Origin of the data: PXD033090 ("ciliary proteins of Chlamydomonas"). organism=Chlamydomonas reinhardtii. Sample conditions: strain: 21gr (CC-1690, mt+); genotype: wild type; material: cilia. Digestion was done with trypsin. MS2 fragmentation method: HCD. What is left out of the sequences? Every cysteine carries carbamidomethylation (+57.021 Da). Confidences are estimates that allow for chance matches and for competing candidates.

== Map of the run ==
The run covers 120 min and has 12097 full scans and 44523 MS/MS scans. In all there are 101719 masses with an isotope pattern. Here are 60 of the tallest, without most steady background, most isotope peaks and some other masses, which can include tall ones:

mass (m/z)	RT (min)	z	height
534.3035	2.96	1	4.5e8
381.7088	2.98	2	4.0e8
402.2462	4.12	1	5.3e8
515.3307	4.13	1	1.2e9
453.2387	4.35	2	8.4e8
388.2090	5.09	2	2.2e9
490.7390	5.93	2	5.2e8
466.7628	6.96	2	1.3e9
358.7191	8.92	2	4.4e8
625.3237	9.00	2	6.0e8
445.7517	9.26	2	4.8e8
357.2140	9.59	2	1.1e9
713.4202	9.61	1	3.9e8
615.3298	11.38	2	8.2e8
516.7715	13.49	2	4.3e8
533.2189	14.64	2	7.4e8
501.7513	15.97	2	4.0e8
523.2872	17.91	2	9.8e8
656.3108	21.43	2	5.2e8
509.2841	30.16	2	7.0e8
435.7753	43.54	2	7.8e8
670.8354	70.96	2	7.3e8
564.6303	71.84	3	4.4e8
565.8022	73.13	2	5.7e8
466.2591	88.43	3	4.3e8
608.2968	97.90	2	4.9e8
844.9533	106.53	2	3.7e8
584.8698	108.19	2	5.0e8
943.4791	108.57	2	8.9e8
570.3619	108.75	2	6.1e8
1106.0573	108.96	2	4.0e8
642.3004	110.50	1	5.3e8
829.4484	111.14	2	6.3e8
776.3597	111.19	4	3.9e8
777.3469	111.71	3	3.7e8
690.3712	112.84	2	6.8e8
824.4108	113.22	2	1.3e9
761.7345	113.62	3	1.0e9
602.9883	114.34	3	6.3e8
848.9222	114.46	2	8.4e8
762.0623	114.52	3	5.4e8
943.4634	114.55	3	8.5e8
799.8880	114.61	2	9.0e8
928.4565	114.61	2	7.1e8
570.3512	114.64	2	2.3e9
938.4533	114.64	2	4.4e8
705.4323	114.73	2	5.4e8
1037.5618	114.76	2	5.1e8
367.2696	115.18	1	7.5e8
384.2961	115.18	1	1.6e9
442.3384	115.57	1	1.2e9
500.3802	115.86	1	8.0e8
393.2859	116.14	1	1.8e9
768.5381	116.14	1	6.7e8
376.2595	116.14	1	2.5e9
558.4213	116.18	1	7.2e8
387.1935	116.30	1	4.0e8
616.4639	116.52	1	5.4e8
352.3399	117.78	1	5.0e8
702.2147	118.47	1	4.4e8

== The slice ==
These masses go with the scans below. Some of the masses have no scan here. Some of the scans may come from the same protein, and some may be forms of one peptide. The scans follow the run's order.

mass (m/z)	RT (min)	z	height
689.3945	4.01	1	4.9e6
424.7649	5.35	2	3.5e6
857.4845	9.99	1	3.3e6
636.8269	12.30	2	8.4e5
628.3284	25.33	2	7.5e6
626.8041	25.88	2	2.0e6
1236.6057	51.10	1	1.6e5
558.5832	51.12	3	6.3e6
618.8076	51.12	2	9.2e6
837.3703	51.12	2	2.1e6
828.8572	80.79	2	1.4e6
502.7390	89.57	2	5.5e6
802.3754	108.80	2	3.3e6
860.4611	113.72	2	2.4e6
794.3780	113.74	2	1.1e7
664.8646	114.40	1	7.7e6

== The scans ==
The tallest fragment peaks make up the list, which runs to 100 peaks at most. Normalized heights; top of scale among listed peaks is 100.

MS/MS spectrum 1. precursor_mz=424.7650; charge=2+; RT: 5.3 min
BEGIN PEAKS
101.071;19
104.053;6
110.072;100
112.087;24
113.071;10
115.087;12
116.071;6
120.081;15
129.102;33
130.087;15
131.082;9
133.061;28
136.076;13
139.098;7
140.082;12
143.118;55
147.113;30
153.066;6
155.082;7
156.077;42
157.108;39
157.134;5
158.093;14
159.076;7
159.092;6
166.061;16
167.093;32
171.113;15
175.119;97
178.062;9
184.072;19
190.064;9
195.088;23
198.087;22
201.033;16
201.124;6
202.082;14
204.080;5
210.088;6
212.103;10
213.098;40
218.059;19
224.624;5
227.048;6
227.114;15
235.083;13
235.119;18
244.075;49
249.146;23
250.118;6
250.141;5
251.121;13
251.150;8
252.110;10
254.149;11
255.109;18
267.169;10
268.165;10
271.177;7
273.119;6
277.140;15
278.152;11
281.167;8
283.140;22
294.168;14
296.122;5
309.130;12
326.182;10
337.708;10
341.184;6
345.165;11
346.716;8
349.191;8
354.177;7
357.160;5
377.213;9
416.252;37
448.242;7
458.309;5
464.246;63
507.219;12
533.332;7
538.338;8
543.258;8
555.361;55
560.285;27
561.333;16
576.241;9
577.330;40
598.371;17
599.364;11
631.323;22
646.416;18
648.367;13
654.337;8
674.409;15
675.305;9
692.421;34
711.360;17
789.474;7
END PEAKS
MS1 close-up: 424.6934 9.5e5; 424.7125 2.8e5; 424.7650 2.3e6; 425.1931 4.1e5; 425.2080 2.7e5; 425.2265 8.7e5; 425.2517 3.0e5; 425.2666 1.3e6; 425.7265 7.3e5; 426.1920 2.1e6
Annotation: 175.119 (y1 +R), 458.309 (y4 +GLL), 555.361 (y5 +P), 692.421 (y6 +H), 346.716 (y6^2+), 294.168 (b2 +RH), 448.242 (b4 +PG), 224.624 (b4^2+), 281.167 (b5^2+ +L), 674.409 (b6 +L), 337.708 (b6^2+), 157.108 (y1-H2O), 158.093 (y1-NH3), 271.177 (y2-NH3), 538.338 (y5-NH3), 277.140 (b2-NH3), 646.416 (a6), 416.252 (p-NH3^2+), 268.165 (internal PGL), 110.072 (immonium H), 112.087 (immonium R-NH3)
Ranking:
#1 RHPGLLR, 99%

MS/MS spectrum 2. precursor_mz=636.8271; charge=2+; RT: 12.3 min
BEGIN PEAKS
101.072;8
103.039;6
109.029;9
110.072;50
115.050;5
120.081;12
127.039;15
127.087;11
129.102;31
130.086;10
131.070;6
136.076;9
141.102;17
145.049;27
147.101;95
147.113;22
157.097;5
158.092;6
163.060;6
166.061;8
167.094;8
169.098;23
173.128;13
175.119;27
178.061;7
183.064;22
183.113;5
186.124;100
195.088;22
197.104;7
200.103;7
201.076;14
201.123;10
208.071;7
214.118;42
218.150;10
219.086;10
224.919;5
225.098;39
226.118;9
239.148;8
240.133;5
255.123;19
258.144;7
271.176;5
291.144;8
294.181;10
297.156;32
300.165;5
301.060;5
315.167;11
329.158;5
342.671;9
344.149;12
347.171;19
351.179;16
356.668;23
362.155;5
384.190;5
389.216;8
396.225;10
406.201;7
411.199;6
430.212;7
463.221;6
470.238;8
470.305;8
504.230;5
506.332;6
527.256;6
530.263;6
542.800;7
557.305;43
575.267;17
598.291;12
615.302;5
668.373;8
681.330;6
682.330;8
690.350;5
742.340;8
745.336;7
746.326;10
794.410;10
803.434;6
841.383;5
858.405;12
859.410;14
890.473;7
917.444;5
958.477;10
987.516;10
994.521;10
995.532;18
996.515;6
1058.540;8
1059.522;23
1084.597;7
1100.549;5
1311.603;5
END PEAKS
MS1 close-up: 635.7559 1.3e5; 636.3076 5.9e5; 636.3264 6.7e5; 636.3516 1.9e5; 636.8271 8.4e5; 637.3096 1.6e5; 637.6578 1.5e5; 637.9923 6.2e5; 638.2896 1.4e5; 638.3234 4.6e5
Annotation: 147.113 (y1 +K), 218.150 (y2 +A), 470.238 (y4 +HD), 527.256 (y5 +G), 598.291 (y6 +A), 745.336 (y7 +M(ox)), 858.405 (y8 +L), 1058.540 (y10 +TV), 214.118 (b2 +NV), 315.167 (b3 +T), 129.102 (y1-H2O), 130.086 (y1-NH3), 201.123 (y2-NH3), 681.330 (y7-CH4SO), 841.383 (y8-NH3), 297.156 (b3-H2O), 396.225 (b4-H2O), 186.124 (a2), 110.072 (immonium H), 682.330 (y7-CH4SO isotope), 859.410 (y8 isotope)
Ranking:
#1 NVTVLM(ox)AGHDAK at M+1, 99%

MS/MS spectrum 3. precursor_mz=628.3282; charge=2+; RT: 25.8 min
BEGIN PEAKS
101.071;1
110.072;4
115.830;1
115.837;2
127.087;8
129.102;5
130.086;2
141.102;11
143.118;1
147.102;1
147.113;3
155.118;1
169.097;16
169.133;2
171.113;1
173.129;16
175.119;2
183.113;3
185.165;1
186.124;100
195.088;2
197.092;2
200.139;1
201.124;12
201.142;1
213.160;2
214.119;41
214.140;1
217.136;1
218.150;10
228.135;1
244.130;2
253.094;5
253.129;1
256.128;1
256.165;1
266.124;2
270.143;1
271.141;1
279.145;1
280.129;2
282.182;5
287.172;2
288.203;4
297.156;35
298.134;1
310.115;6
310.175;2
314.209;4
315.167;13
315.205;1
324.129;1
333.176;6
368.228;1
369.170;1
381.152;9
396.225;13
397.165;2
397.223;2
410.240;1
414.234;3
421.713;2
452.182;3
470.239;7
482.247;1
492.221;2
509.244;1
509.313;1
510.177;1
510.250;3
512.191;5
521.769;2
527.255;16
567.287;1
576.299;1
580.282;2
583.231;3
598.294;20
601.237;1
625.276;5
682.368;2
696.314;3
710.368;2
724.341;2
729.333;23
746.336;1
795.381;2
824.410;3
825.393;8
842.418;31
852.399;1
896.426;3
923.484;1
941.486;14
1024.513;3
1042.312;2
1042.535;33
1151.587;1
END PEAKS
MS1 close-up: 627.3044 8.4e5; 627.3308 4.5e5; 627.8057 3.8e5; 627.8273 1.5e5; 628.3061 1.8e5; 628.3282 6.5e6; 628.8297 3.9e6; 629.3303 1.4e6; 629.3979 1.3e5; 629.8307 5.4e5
Annotation: 147.113 (y1 +K), 218.150 (y2 +A), 333.176 (y3 +D), 470.239 (y4 +H), 527.255 (y5 +G), 598.294 (y6 +A), 729.333 (y7 +M), 842.418 (y8 +L), 421.713 (y8^2+), 941.486 (y9 +V), 1042.535 (y10 +T), 521.769 (y10^2+), 214.119 (b2 +NV), 315.167 (b3 +T), 414.234 (b4 +V), 923.484 (b9), 129.102 (y1-H2O), 130.086 (y1-NH3), 200.139 (y2-H2O), 201.124 (y2-NH3), 509.244 (y5-H2O), 580.282 (y6-H2O), 824.410 (y8-H2O), 825.393 (y8-NH3), 197.092 (b2-NH3), 297.156 (b3-H2O), 396.225 (b4-H2O), 509.313 (b5-H2O), 186.124 (a2), 287.172 (a3), 185.165 (internal VL-CO), 195.088 (internal GH), 213.160 (internal VL), 253.094 (internal HD), 266.124 (internal AGH), 310.115 (internal GHD), 314.209 (internal TVL), 324.129 (internal HDA), 381.152 (internal AGHD), 397.165 (internal MAGH), 110.072 (immonium H)
Ranking:
#1 NVTVLMAGHDAK, 99%

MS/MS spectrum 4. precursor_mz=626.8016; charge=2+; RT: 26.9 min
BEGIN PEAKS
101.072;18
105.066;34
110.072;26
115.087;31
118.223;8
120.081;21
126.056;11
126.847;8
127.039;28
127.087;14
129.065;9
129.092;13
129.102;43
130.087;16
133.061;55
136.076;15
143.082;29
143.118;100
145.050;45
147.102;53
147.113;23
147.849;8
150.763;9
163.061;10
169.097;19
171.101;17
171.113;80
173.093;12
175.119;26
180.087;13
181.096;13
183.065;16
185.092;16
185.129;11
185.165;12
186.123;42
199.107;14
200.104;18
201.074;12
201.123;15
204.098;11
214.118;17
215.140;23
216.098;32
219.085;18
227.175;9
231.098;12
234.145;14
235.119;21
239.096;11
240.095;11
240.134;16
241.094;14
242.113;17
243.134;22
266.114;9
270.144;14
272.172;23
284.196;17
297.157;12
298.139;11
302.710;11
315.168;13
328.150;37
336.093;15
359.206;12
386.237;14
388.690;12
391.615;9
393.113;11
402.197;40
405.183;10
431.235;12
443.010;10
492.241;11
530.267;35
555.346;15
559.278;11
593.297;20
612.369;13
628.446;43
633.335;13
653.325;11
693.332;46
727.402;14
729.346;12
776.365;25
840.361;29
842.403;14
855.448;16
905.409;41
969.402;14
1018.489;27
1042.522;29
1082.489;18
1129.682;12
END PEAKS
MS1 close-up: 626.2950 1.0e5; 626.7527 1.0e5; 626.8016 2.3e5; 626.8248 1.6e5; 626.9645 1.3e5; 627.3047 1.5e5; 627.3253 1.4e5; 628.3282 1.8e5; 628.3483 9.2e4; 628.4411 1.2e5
Annotation: 175.119 (y1 +R), 272.172 (y2 +P), 359.206 (y3 +S), 530.267 (y5 +GN), 693.332 (y6 +Y), 840.361 (y7 +M(ox)), 969.402 (y8 +E), 1082.489 (y9 +L), 171.113 (b2 +AV), 284.196 (b3 +L), 776.365 (y7-CH4SO), 905.409 (y8-CH4SO), 1018.489 (y9-CH4SO), 143.118 (a2), 136.076 (immonium Y)
Ranking:
#1 AVLEM(ox)YGNSPR, 99%

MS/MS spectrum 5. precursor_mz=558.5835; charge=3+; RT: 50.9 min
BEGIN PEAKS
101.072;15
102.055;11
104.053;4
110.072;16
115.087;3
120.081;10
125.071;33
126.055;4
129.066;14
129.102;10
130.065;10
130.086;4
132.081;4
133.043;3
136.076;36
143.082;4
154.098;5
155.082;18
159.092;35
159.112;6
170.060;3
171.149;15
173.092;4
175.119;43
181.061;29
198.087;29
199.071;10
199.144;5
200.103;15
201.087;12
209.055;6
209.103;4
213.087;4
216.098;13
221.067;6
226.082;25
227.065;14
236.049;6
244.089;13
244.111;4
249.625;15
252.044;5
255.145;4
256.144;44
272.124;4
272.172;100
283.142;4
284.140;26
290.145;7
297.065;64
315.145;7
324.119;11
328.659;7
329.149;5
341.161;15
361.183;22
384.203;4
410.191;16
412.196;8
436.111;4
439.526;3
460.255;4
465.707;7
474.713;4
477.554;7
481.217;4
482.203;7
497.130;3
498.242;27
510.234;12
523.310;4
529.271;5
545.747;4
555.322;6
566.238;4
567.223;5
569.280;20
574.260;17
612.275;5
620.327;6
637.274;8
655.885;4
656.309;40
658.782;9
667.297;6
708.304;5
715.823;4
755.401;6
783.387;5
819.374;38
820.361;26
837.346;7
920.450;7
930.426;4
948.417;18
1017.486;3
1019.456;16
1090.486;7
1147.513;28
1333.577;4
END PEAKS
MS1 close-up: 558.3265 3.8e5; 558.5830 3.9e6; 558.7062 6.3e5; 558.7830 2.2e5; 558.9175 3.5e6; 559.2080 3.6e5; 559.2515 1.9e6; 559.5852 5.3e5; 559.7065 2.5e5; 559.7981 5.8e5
Annotation: 175.119 (y1 +R), 290.145 (y2 +D), 361.183 (y3 +A), 498.242 (y4 +H), 249.625 (y4^2+), 569.280 (y5 +A), 656.309 (y6 +S), 328.659 (y6^2+), 819.374 (y7 +Y), 410.191 (y7^2+), 948.417 (y8 +E), 474.713 (y8^2+), 1019.456 (y9 +A), 510.234 (y9^2+), 1090.486 (y10 +A), 545.747 (y10^2+), 1147.513 (y11 +G), 574.260 (y11^2+), 1333.577 (y12 +W), 667.297 (y12^2+), 715.823 (y13^2+ +P), 477.554 (y13^3+), 244.089 (b2 +QD), 481.217 (y4-NH3), 465.707 (y8-H2O^2+), 658.782 (y12-NH3^2+), 226.082 (b2-H2O), 227.065 (b2-NH3), 324.119 (b3-NH3), 566.238 (b5-H2O), 567.223 (b5-NH3), 637.274 (b6-H2O), 708.304 (b7-H2O), 837.346 (b8-H2O), 101.072 (a1), 216.098 (a2), 115.087 (internal AA-CO), 129.066 (internal GA), 143.082 (internal AA), 173.092 (internal AE-CO), 200.103 (internal GAA), 201.087 (internal AE), 209.103 (internal AH), 213.087 (internal DP), 256.144 (internal PW-CO), 272.124 (internal AAE), 284.140 (internal PW), 315.145 (internal WGA), 341.161 (internal PWG), 412.196 (internal PWGA), 612.275 (internal PWGAAE), 102.055 (immonium E), 110.072 (immonium H), 136.076 (immonium Y), 159.092 (immonium W)
Ranking:
#1 QDPWGAAEYSAHADR, 99%

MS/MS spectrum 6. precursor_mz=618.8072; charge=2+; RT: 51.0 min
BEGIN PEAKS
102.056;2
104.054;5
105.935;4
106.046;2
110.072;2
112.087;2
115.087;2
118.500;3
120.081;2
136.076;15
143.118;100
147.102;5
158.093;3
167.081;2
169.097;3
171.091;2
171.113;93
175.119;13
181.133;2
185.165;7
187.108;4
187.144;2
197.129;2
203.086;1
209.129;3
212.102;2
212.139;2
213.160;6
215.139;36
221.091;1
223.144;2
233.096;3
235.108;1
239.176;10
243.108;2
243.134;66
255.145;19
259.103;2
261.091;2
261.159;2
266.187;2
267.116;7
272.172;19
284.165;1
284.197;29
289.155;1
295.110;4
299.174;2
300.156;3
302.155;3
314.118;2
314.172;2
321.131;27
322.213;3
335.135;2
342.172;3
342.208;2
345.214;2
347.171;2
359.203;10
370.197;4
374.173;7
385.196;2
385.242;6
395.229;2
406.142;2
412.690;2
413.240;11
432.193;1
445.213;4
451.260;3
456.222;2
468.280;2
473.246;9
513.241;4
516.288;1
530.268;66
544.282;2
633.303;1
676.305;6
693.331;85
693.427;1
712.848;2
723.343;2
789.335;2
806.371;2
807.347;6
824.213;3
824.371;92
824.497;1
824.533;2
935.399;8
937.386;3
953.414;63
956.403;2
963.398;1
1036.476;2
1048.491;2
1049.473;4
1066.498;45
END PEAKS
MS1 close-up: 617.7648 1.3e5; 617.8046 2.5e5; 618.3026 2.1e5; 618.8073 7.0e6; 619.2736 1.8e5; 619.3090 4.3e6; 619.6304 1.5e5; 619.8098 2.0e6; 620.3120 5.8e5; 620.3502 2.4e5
Relative to scan 4, the neutral mass is about 15.99 Da lighter. The peaks in common include that scan's b2, b3, y1, y2, y3, y5 and y6. Shifted by that mass: scan 4's y7 to 824.371, y8 to 953.414, y9 to 1066.498.
Annotation: 175.119 (y1 +R), 272.172 (y2 +P), 359.203 (y3 +S), 473.246 (y4 +N), 530.268 (y5 +G), 693.331 (y6 +Y), 347.171 (y6^2+), 824.371 (y7 +M), 412.690 (y7^2+), 953.414 (y8 +E), 1066.498 (y9 +L), 171.113 (b2 +AV), 284.197 (b3 +L), 413.240 (b4 +E), 544.282 (b5 +M), 158.093 (y1-NH3), 255.145 (y2-NH3), 456.222 (y4-NH3), 513.241 (y5-NH3), 676.305 (y6-NH3), 807.347 (y7-NH3), 935.399 (y8-H2O), 1048.491 (y9-H2O), 1049.473 (y9-NH3), 266.187 (b3-H2O), 395.229 (b4-H2O), 143.118 (a2), 385.242 (a4), 516.288 (a5), 185.165 (internal VL-CO), 213.160 (internal VL), 215.139 (internal LE-CO), 221.091 (internal YG), 233.096 (internal EM-CO), 243.134 (internal LE), 259.103 (internal GNS), 261.091 (internal EM), 267.116 (internal MY-CO), 295.110 (internal MY), 335.135 (internal YGN), 374.173 (internal LEM), 102.056 (immonium E), 104.054 (immonium M), 112.087 (immonium R-NH3), 136.076 (immonium Y)
Ranking:
#1 AVLEMYGNSPR, 99%

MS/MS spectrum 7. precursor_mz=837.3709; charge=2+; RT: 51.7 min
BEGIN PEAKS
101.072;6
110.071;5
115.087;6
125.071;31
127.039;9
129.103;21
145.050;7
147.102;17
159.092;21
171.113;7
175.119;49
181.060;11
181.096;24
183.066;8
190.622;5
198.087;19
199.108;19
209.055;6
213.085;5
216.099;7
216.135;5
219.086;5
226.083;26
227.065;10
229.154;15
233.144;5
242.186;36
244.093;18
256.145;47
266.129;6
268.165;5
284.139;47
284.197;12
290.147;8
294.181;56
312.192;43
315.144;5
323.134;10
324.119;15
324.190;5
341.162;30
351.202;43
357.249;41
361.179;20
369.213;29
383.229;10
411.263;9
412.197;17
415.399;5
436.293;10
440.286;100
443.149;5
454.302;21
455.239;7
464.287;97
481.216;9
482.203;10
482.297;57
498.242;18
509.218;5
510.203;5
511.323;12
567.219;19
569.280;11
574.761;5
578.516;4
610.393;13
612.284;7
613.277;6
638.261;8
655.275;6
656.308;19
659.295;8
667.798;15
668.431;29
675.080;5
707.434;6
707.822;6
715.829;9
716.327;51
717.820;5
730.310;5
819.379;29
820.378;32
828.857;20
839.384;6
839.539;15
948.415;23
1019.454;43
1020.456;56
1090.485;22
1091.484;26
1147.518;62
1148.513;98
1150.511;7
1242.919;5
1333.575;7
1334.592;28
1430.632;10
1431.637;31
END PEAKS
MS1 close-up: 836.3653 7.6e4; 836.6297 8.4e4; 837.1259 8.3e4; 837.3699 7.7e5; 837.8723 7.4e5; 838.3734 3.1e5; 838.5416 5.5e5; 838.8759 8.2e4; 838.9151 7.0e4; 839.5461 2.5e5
Same neutral mass as scan 5, in a different charge state. Recurring here: that scan's y6, y7, y8, y9, y10, y11, y12 and y13^2+.
Annotation: 175.119 (y1 +R), 290.147 (y2 +D), 361.179 (y3 +A), 498.242 (y4 +H), 569.280 (y5 +A), 656.308 (y6 +S), 819.379 (y7 +Y), 948.415 (y8 +E), 1019.454 (y9 +A), 1090.485 (y10 +A), 1147.518 (y11 +G), 1333.575 (y12 +W), 1430.632 (y13 +P), 715.829 (y13^2+), 244.093 (b2 +QD), 655.275 (b6), 481.216 (y4-NH3), 226.083 (b2-H2O), 227.065 (b2-NH3), 323.134 (b3-H2O), 324.119 (b3-NH3), 509.218 (b4-H2O), 510.203 (b4-NH3), 567.219 (b5-NH3), 638.261 (b6-NH3), 101.072 (a1), 216.099 (a2), 828.857 (p-NH3^2+), 315.144 (internal WGA), 341.162 (internal PWG), 412.197 (internal PWGA), 110.071 (immonium H), 159.092 (immonium W), 1091.484 (y10 isotope)
Ranking:
#1 QDPWGAAEYSAHADR, 99%

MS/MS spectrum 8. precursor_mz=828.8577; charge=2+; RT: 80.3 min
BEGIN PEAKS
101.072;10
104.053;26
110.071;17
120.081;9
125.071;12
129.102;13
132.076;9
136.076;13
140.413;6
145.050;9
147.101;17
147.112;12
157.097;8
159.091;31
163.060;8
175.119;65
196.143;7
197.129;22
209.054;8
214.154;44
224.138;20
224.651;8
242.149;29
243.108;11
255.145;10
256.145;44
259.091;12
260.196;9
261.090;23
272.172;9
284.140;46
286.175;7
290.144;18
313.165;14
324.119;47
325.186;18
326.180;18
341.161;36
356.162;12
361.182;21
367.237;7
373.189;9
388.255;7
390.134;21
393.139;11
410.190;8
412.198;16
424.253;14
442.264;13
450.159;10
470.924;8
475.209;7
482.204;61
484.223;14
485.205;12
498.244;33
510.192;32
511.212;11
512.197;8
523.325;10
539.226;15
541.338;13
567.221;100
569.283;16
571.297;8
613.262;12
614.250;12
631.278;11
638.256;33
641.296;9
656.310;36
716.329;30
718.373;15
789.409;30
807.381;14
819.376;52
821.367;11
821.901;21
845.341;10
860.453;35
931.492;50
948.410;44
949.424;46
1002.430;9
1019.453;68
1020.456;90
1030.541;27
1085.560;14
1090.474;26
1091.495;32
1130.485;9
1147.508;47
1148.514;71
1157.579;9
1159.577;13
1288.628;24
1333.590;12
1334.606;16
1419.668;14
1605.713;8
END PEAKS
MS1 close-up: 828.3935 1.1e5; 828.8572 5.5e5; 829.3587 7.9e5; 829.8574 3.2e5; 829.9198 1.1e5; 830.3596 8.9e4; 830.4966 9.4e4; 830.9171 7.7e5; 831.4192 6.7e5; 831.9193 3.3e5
Relative to scan 7, this peptide measures about 17.03 Da lighter. Shared peaks include that scan's y5, y6, y7, y8, y9, y10, y11 and y12. Moved by the same mass: scan 7's b6 to 638.256.
Annotation: 175.119 (y1 +R), 290.144 (y2 +D), 361.182 (y3 +A), 498.244 (y4 +H), 569.283 (y5 +A), 656.310 (y6 +S), 819.376 (y7 +Y), 410.190 (y7^2+), 948.410 (y8 +E), 1019.453 (y9 +A), 1090.474 (y10 +A), 1147.508 (y11 +G), 1333.590 (y12 +W), 324.119 (b3 +(pyro)-QDP), 510.192 (b4 +W), 567.221 (b5 +G), 638.256 (b6 +A), 1002.430 (y9-NH3), 1130.485 (y11-NH3), 209.054 (b2-H2O), 482.204 (a4), 539.226 (a5), 341.161 (internal PWG), 412.198 (internal PWGA), 101.072 (immonium Q), 110.071 (immonium H), 136.076 (immonium Y), 159.091 (immonium W)
Ranking:
#1 (pyro)-QDPWGAAEYSAHADR, 99%

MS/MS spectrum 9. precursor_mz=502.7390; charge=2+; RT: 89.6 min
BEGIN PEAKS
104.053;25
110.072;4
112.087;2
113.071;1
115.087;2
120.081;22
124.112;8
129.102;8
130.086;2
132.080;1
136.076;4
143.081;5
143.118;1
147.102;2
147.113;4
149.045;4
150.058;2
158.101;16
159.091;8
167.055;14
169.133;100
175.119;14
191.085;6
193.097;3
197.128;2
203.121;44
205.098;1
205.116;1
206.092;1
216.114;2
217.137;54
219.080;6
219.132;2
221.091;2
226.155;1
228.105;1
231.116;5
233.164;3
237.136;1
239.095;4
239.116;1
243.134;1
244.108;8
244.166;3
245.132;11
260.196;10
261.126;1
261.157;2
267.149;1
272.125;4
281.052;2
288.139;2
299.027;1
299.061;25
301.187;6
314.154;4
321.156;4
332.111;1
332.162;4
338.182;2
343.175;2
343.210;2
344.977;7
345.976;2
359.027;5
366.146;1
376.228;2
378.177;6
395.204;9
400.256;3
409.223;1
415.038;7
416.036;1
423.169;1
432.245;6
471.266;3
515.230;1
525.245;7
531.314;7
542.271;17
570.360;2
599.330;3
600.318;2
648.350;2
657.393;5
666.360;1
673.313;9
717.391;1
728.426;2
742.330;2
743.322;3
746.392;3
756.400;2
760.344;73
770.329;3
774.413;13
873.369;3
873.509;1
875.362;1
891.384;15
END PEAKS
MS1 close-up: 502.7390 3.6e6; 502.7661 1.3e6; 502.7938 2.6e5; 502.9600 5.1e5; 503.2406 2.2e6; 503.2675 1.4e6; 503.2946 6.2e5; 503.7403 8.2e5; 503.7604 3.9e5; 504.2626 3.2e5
Annotation: 175.119 (y1 +R), 338.182 (y2 +Y), 395.204 (y3 +G), 542.271 (y4 +F), 673.313 (y5 +M), 760.344 (y6 +S), 891.384 (y7 +M), 245.132 (b2 +LM), 332.162 (b3 +S), 321.156 (y2-NH3), 378.177 (y3-NH3), 525.245 (y4-NH3), 742.330 (y6-H2O), 743.322 (y6-NH3), 873.369 (y7-H2O), 314.154 (b3-H2O), 217.137 (a2), 366.146 (internal SMF), 423.169 (internal SMFG), 104.053 (immonium M), 112.087 (immonium R-NH3), 120.081 (immonium F), 136.076 (immonium Y)
Ranking:
#1 LMSMFGYR, 99%

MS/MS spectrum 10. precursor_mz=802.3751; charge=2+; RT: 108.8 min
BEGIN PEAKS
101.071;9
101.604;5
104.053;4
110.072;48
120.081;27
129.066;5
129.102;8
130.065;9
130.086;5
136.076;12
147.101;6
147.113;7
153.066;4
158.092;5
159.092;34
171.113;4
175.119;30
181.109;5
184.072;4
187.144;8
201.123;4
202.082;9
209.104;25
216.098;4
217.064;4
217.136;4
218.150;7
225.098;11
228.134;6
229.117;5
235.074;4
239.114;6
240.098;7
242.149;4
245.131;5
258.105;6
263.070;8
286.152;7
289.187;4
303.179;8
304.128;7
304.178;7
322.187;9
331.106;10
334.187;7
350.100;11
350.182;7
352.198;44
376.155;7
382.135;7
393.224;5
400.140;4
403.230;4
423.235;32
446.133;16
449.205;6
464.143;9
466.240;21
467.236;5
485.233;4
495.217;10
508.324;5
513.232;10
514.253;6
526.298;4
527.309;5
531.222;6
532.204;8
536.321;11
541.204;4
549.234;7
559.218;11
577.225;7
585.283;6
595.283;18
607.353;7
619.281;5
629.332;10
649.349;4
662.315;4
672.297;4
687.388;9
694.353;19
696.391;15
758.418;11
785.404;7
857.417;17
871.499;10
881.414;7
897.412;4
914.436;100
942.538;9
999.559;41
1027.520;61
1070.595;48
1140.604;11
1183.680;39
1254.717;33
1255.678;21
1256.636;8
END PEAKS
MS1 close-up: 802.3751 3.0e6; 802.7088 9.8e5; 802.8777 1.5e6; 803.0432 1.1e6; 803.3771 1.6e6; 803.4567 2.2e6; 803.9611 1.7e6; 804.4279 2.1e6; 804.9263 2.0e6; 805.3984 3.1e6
Annotation: 175.119 (y1 +R), 303.179 (y2 +Q), 466.240 (y3 +Y), 595.283 (y4 +E), 694.353 (y5 +V), 857.417 (y6 +Y), 914.436 (y7 +G), 1027.520 (y8 +L), 1140.604 (y9 +L), 202.082 (b3 +GGS), 464.143 (b5 +M(ox)D), 577.225 (b6 +L), 158.092 (y1-NH3), 286.152 (y2-NH3), 897.412 (y7-NH3), 449.205 (y7-NH3^2+), 184.072 (b3-H2O), 331.106 (b4-H2O), 446.133 (b5-H2O), 513.232 (b6-CH4SO), 559.218 (b6-H2O), 672.297 (b7-H2O), 549.234 (a6), 350.100 (internal SM(ox)D), 376.155 (internal M(ox)DL), 101.071 (immonium Q), 104.053 (immonium M), 136.076 (immonium Y)
Ranking:
#1 GGSM(ox)DLLGYVEYQR, 99%

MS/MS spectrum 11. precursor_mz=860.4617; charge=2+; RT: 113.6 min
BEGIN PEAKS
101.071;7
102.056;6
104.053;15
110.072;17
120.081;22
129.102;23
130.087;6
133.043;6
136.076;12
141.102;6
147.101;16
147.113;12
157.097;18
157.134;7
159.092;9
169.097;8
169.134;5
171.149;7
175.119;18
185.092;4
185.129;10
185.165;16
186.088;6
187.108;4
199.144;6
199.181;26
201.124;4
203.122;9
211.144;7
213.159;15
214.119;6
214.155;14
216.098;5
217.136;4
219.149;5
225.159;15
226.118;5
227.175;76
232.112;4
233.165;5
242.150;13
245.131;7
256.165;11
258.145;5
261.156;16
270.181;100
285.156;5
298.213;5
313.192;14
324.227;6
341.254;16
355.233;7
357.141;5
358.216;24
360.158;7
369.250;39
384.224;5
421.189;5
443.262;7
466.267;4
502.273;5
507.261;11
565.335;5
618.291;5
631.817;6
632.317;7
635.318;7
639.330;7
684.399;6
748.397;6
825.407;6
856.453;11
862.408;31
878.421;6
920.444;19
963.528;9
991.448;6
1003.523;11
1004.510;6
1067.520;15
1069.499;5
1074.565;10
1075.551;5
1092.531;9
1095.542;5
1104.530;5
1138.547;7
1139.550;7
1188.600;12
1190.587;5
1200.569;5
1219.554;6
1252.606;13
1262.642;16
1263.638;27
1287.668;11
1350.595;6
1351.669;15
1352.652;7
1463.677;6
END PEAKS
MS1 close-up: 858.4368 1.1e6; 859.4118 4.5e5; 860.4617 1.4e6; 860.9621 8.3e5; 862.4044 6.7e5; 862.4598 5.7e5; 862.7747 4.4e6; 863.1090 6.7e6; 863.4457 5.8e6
Annotation: 147.113 (y1 +K), 261.156 (y2 +N), 507.261 (y4 +M(ox)V), 635.318 (y5 +Q), 748.397 (y6 +I), 920.444 (y8 +GD), 1067.520 (y9 +F), 1138.547 (y10 +A), 1252.606 (y11 +N), 1351.669 (y12 +V), 157.097 (b2 +GV), 270.181 (b3 +L), 369.250 (b4 +V), 130.087 (y1-NH3), 443.262 (y4-CH4SO), 618.291 (y5-NH3), 684.399 (y6-CH4SO), 856.453 (y8-CH4SO), 1003.523 (y9-CH4SO), 1074.565 (y10-CH4SO), 1188.600 (y11-CH4SO), 1287.668 (y12-CH4SO), 565.335 (b6-NH3), 129.102 (a2), 341.254 (a4), 285.156 (internal VNA), 384.224 (internal VVNA), 101.071 (immonium Q), 104.053 (immonium M), 120.081 (immonium F), 1139.550 (y10 isotope)
Ranking:
#1 GVLVVNAFGDIQM(ox)VNK, 99%

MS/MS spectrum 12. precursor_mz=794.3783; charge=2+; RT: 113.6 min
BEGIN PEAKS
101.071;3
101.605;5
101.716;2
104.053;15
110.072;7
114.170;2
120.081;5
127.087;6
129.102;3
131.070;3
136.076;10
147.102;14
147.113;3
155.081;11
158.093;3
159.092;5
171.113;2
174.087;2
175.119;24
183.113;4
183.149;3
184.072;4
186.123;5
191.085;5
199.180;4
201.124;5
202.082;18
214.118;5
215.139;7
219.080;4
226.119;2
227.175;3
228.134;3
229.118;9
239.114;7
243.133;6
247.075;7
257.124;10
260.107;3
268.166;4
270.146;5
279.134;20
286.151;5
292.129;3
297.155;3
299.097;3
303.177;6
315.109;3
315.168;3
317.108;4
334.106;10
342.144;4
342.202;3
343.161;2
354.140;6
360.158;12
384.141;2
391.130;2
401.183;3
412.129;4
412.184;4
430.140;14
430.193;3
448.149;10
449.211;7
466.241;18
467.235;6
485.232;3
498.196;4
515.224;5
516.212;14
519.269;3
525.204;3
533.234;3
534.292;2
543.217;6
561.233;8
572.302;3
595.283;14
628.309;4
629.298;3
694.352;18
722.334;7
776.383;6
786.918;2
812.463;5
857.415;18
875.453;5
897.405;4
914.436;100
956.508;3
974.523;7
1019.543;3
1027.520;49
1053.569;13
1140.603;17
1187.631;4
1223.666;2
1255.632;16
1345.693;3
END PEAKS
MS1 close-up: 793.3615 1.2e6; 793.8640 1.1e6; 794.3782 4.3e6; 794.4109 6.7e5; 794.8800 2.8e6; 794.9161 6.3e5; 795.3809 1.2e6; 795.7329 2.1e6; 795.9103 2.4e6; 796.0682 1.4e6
Against scan 10, the neutral mass is about 15.99 Da lighter. The peaks in common include that scan's y2, y3, y4, y5, y6, y7, y8 and y9. Shifted by that mass: scan 10's b5 to 448.149, b6 to 561.233.
Annotation: 175.119 (y1 +R), 303.177 (y2 +Q), 466.241 (y3 +Y), 595.283 (y4 +E), 694.352 (y5 +V), 857.415 (y6 +Y), 914.436 (y7 +G), 1027.520 (y8 +L), 1140.603 (y9 +L), 1255.632 (y10 +D), 202.082 (b3 +GGS), 448.149 (b5 +MD), 561.233 (b6 +L), 158.093 (y1-NH3), 286.151 (y2-NH3), 449.211 (y3-NH3), 897.405 (y7-NH3), 184.072 (b3-H2O), 315.109 (b4-H2O), 430.140 (b5-H2O), 174.087 (a3), 171.113 (internal LG), 191.085 (internal SM-CO), 199.180 (internal LL-CO), 201.124 (internal DL-CO), 219.080 (internal SM), 227.175 (internal LL), 229.118 (internal DL), 247.075 (internal MD), 292.129 (internal YQ), 334.106 (internal SMD), 342.202 (internal DLL), 360.158 (internal MDL), 391.130 (internal GSMD), 101.071 (immonium Q), 104.053 (immonium M), 136.076 (immonium Y)
Ranking:
#1 GGSMDLLGYVEYQR, 99%

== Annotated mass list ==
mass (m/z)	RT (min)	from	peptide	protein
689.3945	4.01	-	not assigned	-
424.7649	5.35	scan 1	RHPGLLR	PAS domain-containing protein (A0A2K3DGM5)
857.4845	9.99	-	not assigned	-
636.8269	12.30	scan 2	NVTVLM(ox)AGHDAK at M+1	PAS domain-containing protein (A0A2K3DGM5)
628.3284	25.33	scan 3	NVTVLMAGHDAK	PAS domain-containing protein (A0A2K3DGM5)
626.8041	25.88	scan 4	AVLEM(ox)YGNSPR	PAS domain-containing protein (A0A2K3DGM5)
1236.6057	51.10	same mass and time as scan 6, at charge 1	AVLEMYGNSPR	PAS domain-containing protein (A0A2K3DGM5)
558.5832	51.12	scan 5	QDPWGAAEYSAHADR	PAS domain-containing protein (A0A2K3DGM5)
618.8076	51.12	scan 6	AVLEMYGNSPR	PAS domain-containing protein (A0A2K3DGM5)
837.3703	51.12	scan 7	QDPWGAAEYSAHADR	PAS domain-containing protein (A0A2K3DGM5)
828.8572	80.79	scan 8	(pyro)-QDPWGAAEYSAHADR	PAS domain-containing protein (A0A2K3DGM5)
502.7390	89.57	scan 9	LMSMFGYR	PAS domain-containing protein (A0A2K3DGM5)
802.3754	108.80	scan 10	GGSM(ox)DLLGYVEYQR	PAS domain-containing protein (A0A2K3DGM5)
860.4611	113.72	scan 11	GVLVVNAFGDIQM(ox)VNK	PAS domain-containing protein (A0A2K3DGM5)
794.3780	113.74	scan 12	GGSMDLLGYVEYQR	PAS domain-containing protein (A0A2K3DGM5)
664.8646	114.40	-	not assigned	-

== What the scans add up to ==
- Scans 1, 2, 3, 4, 5, 6, 7, 8, 9, 10, 11 and 12: 7 peptides of PAS domain-containing protein (CHLRE_08g362100v5, A0A2K3DGM5). These scans cover residues 477-490, 544-554, 568-582, 611-626, 628-635 and 643-661 of its 2848 residues.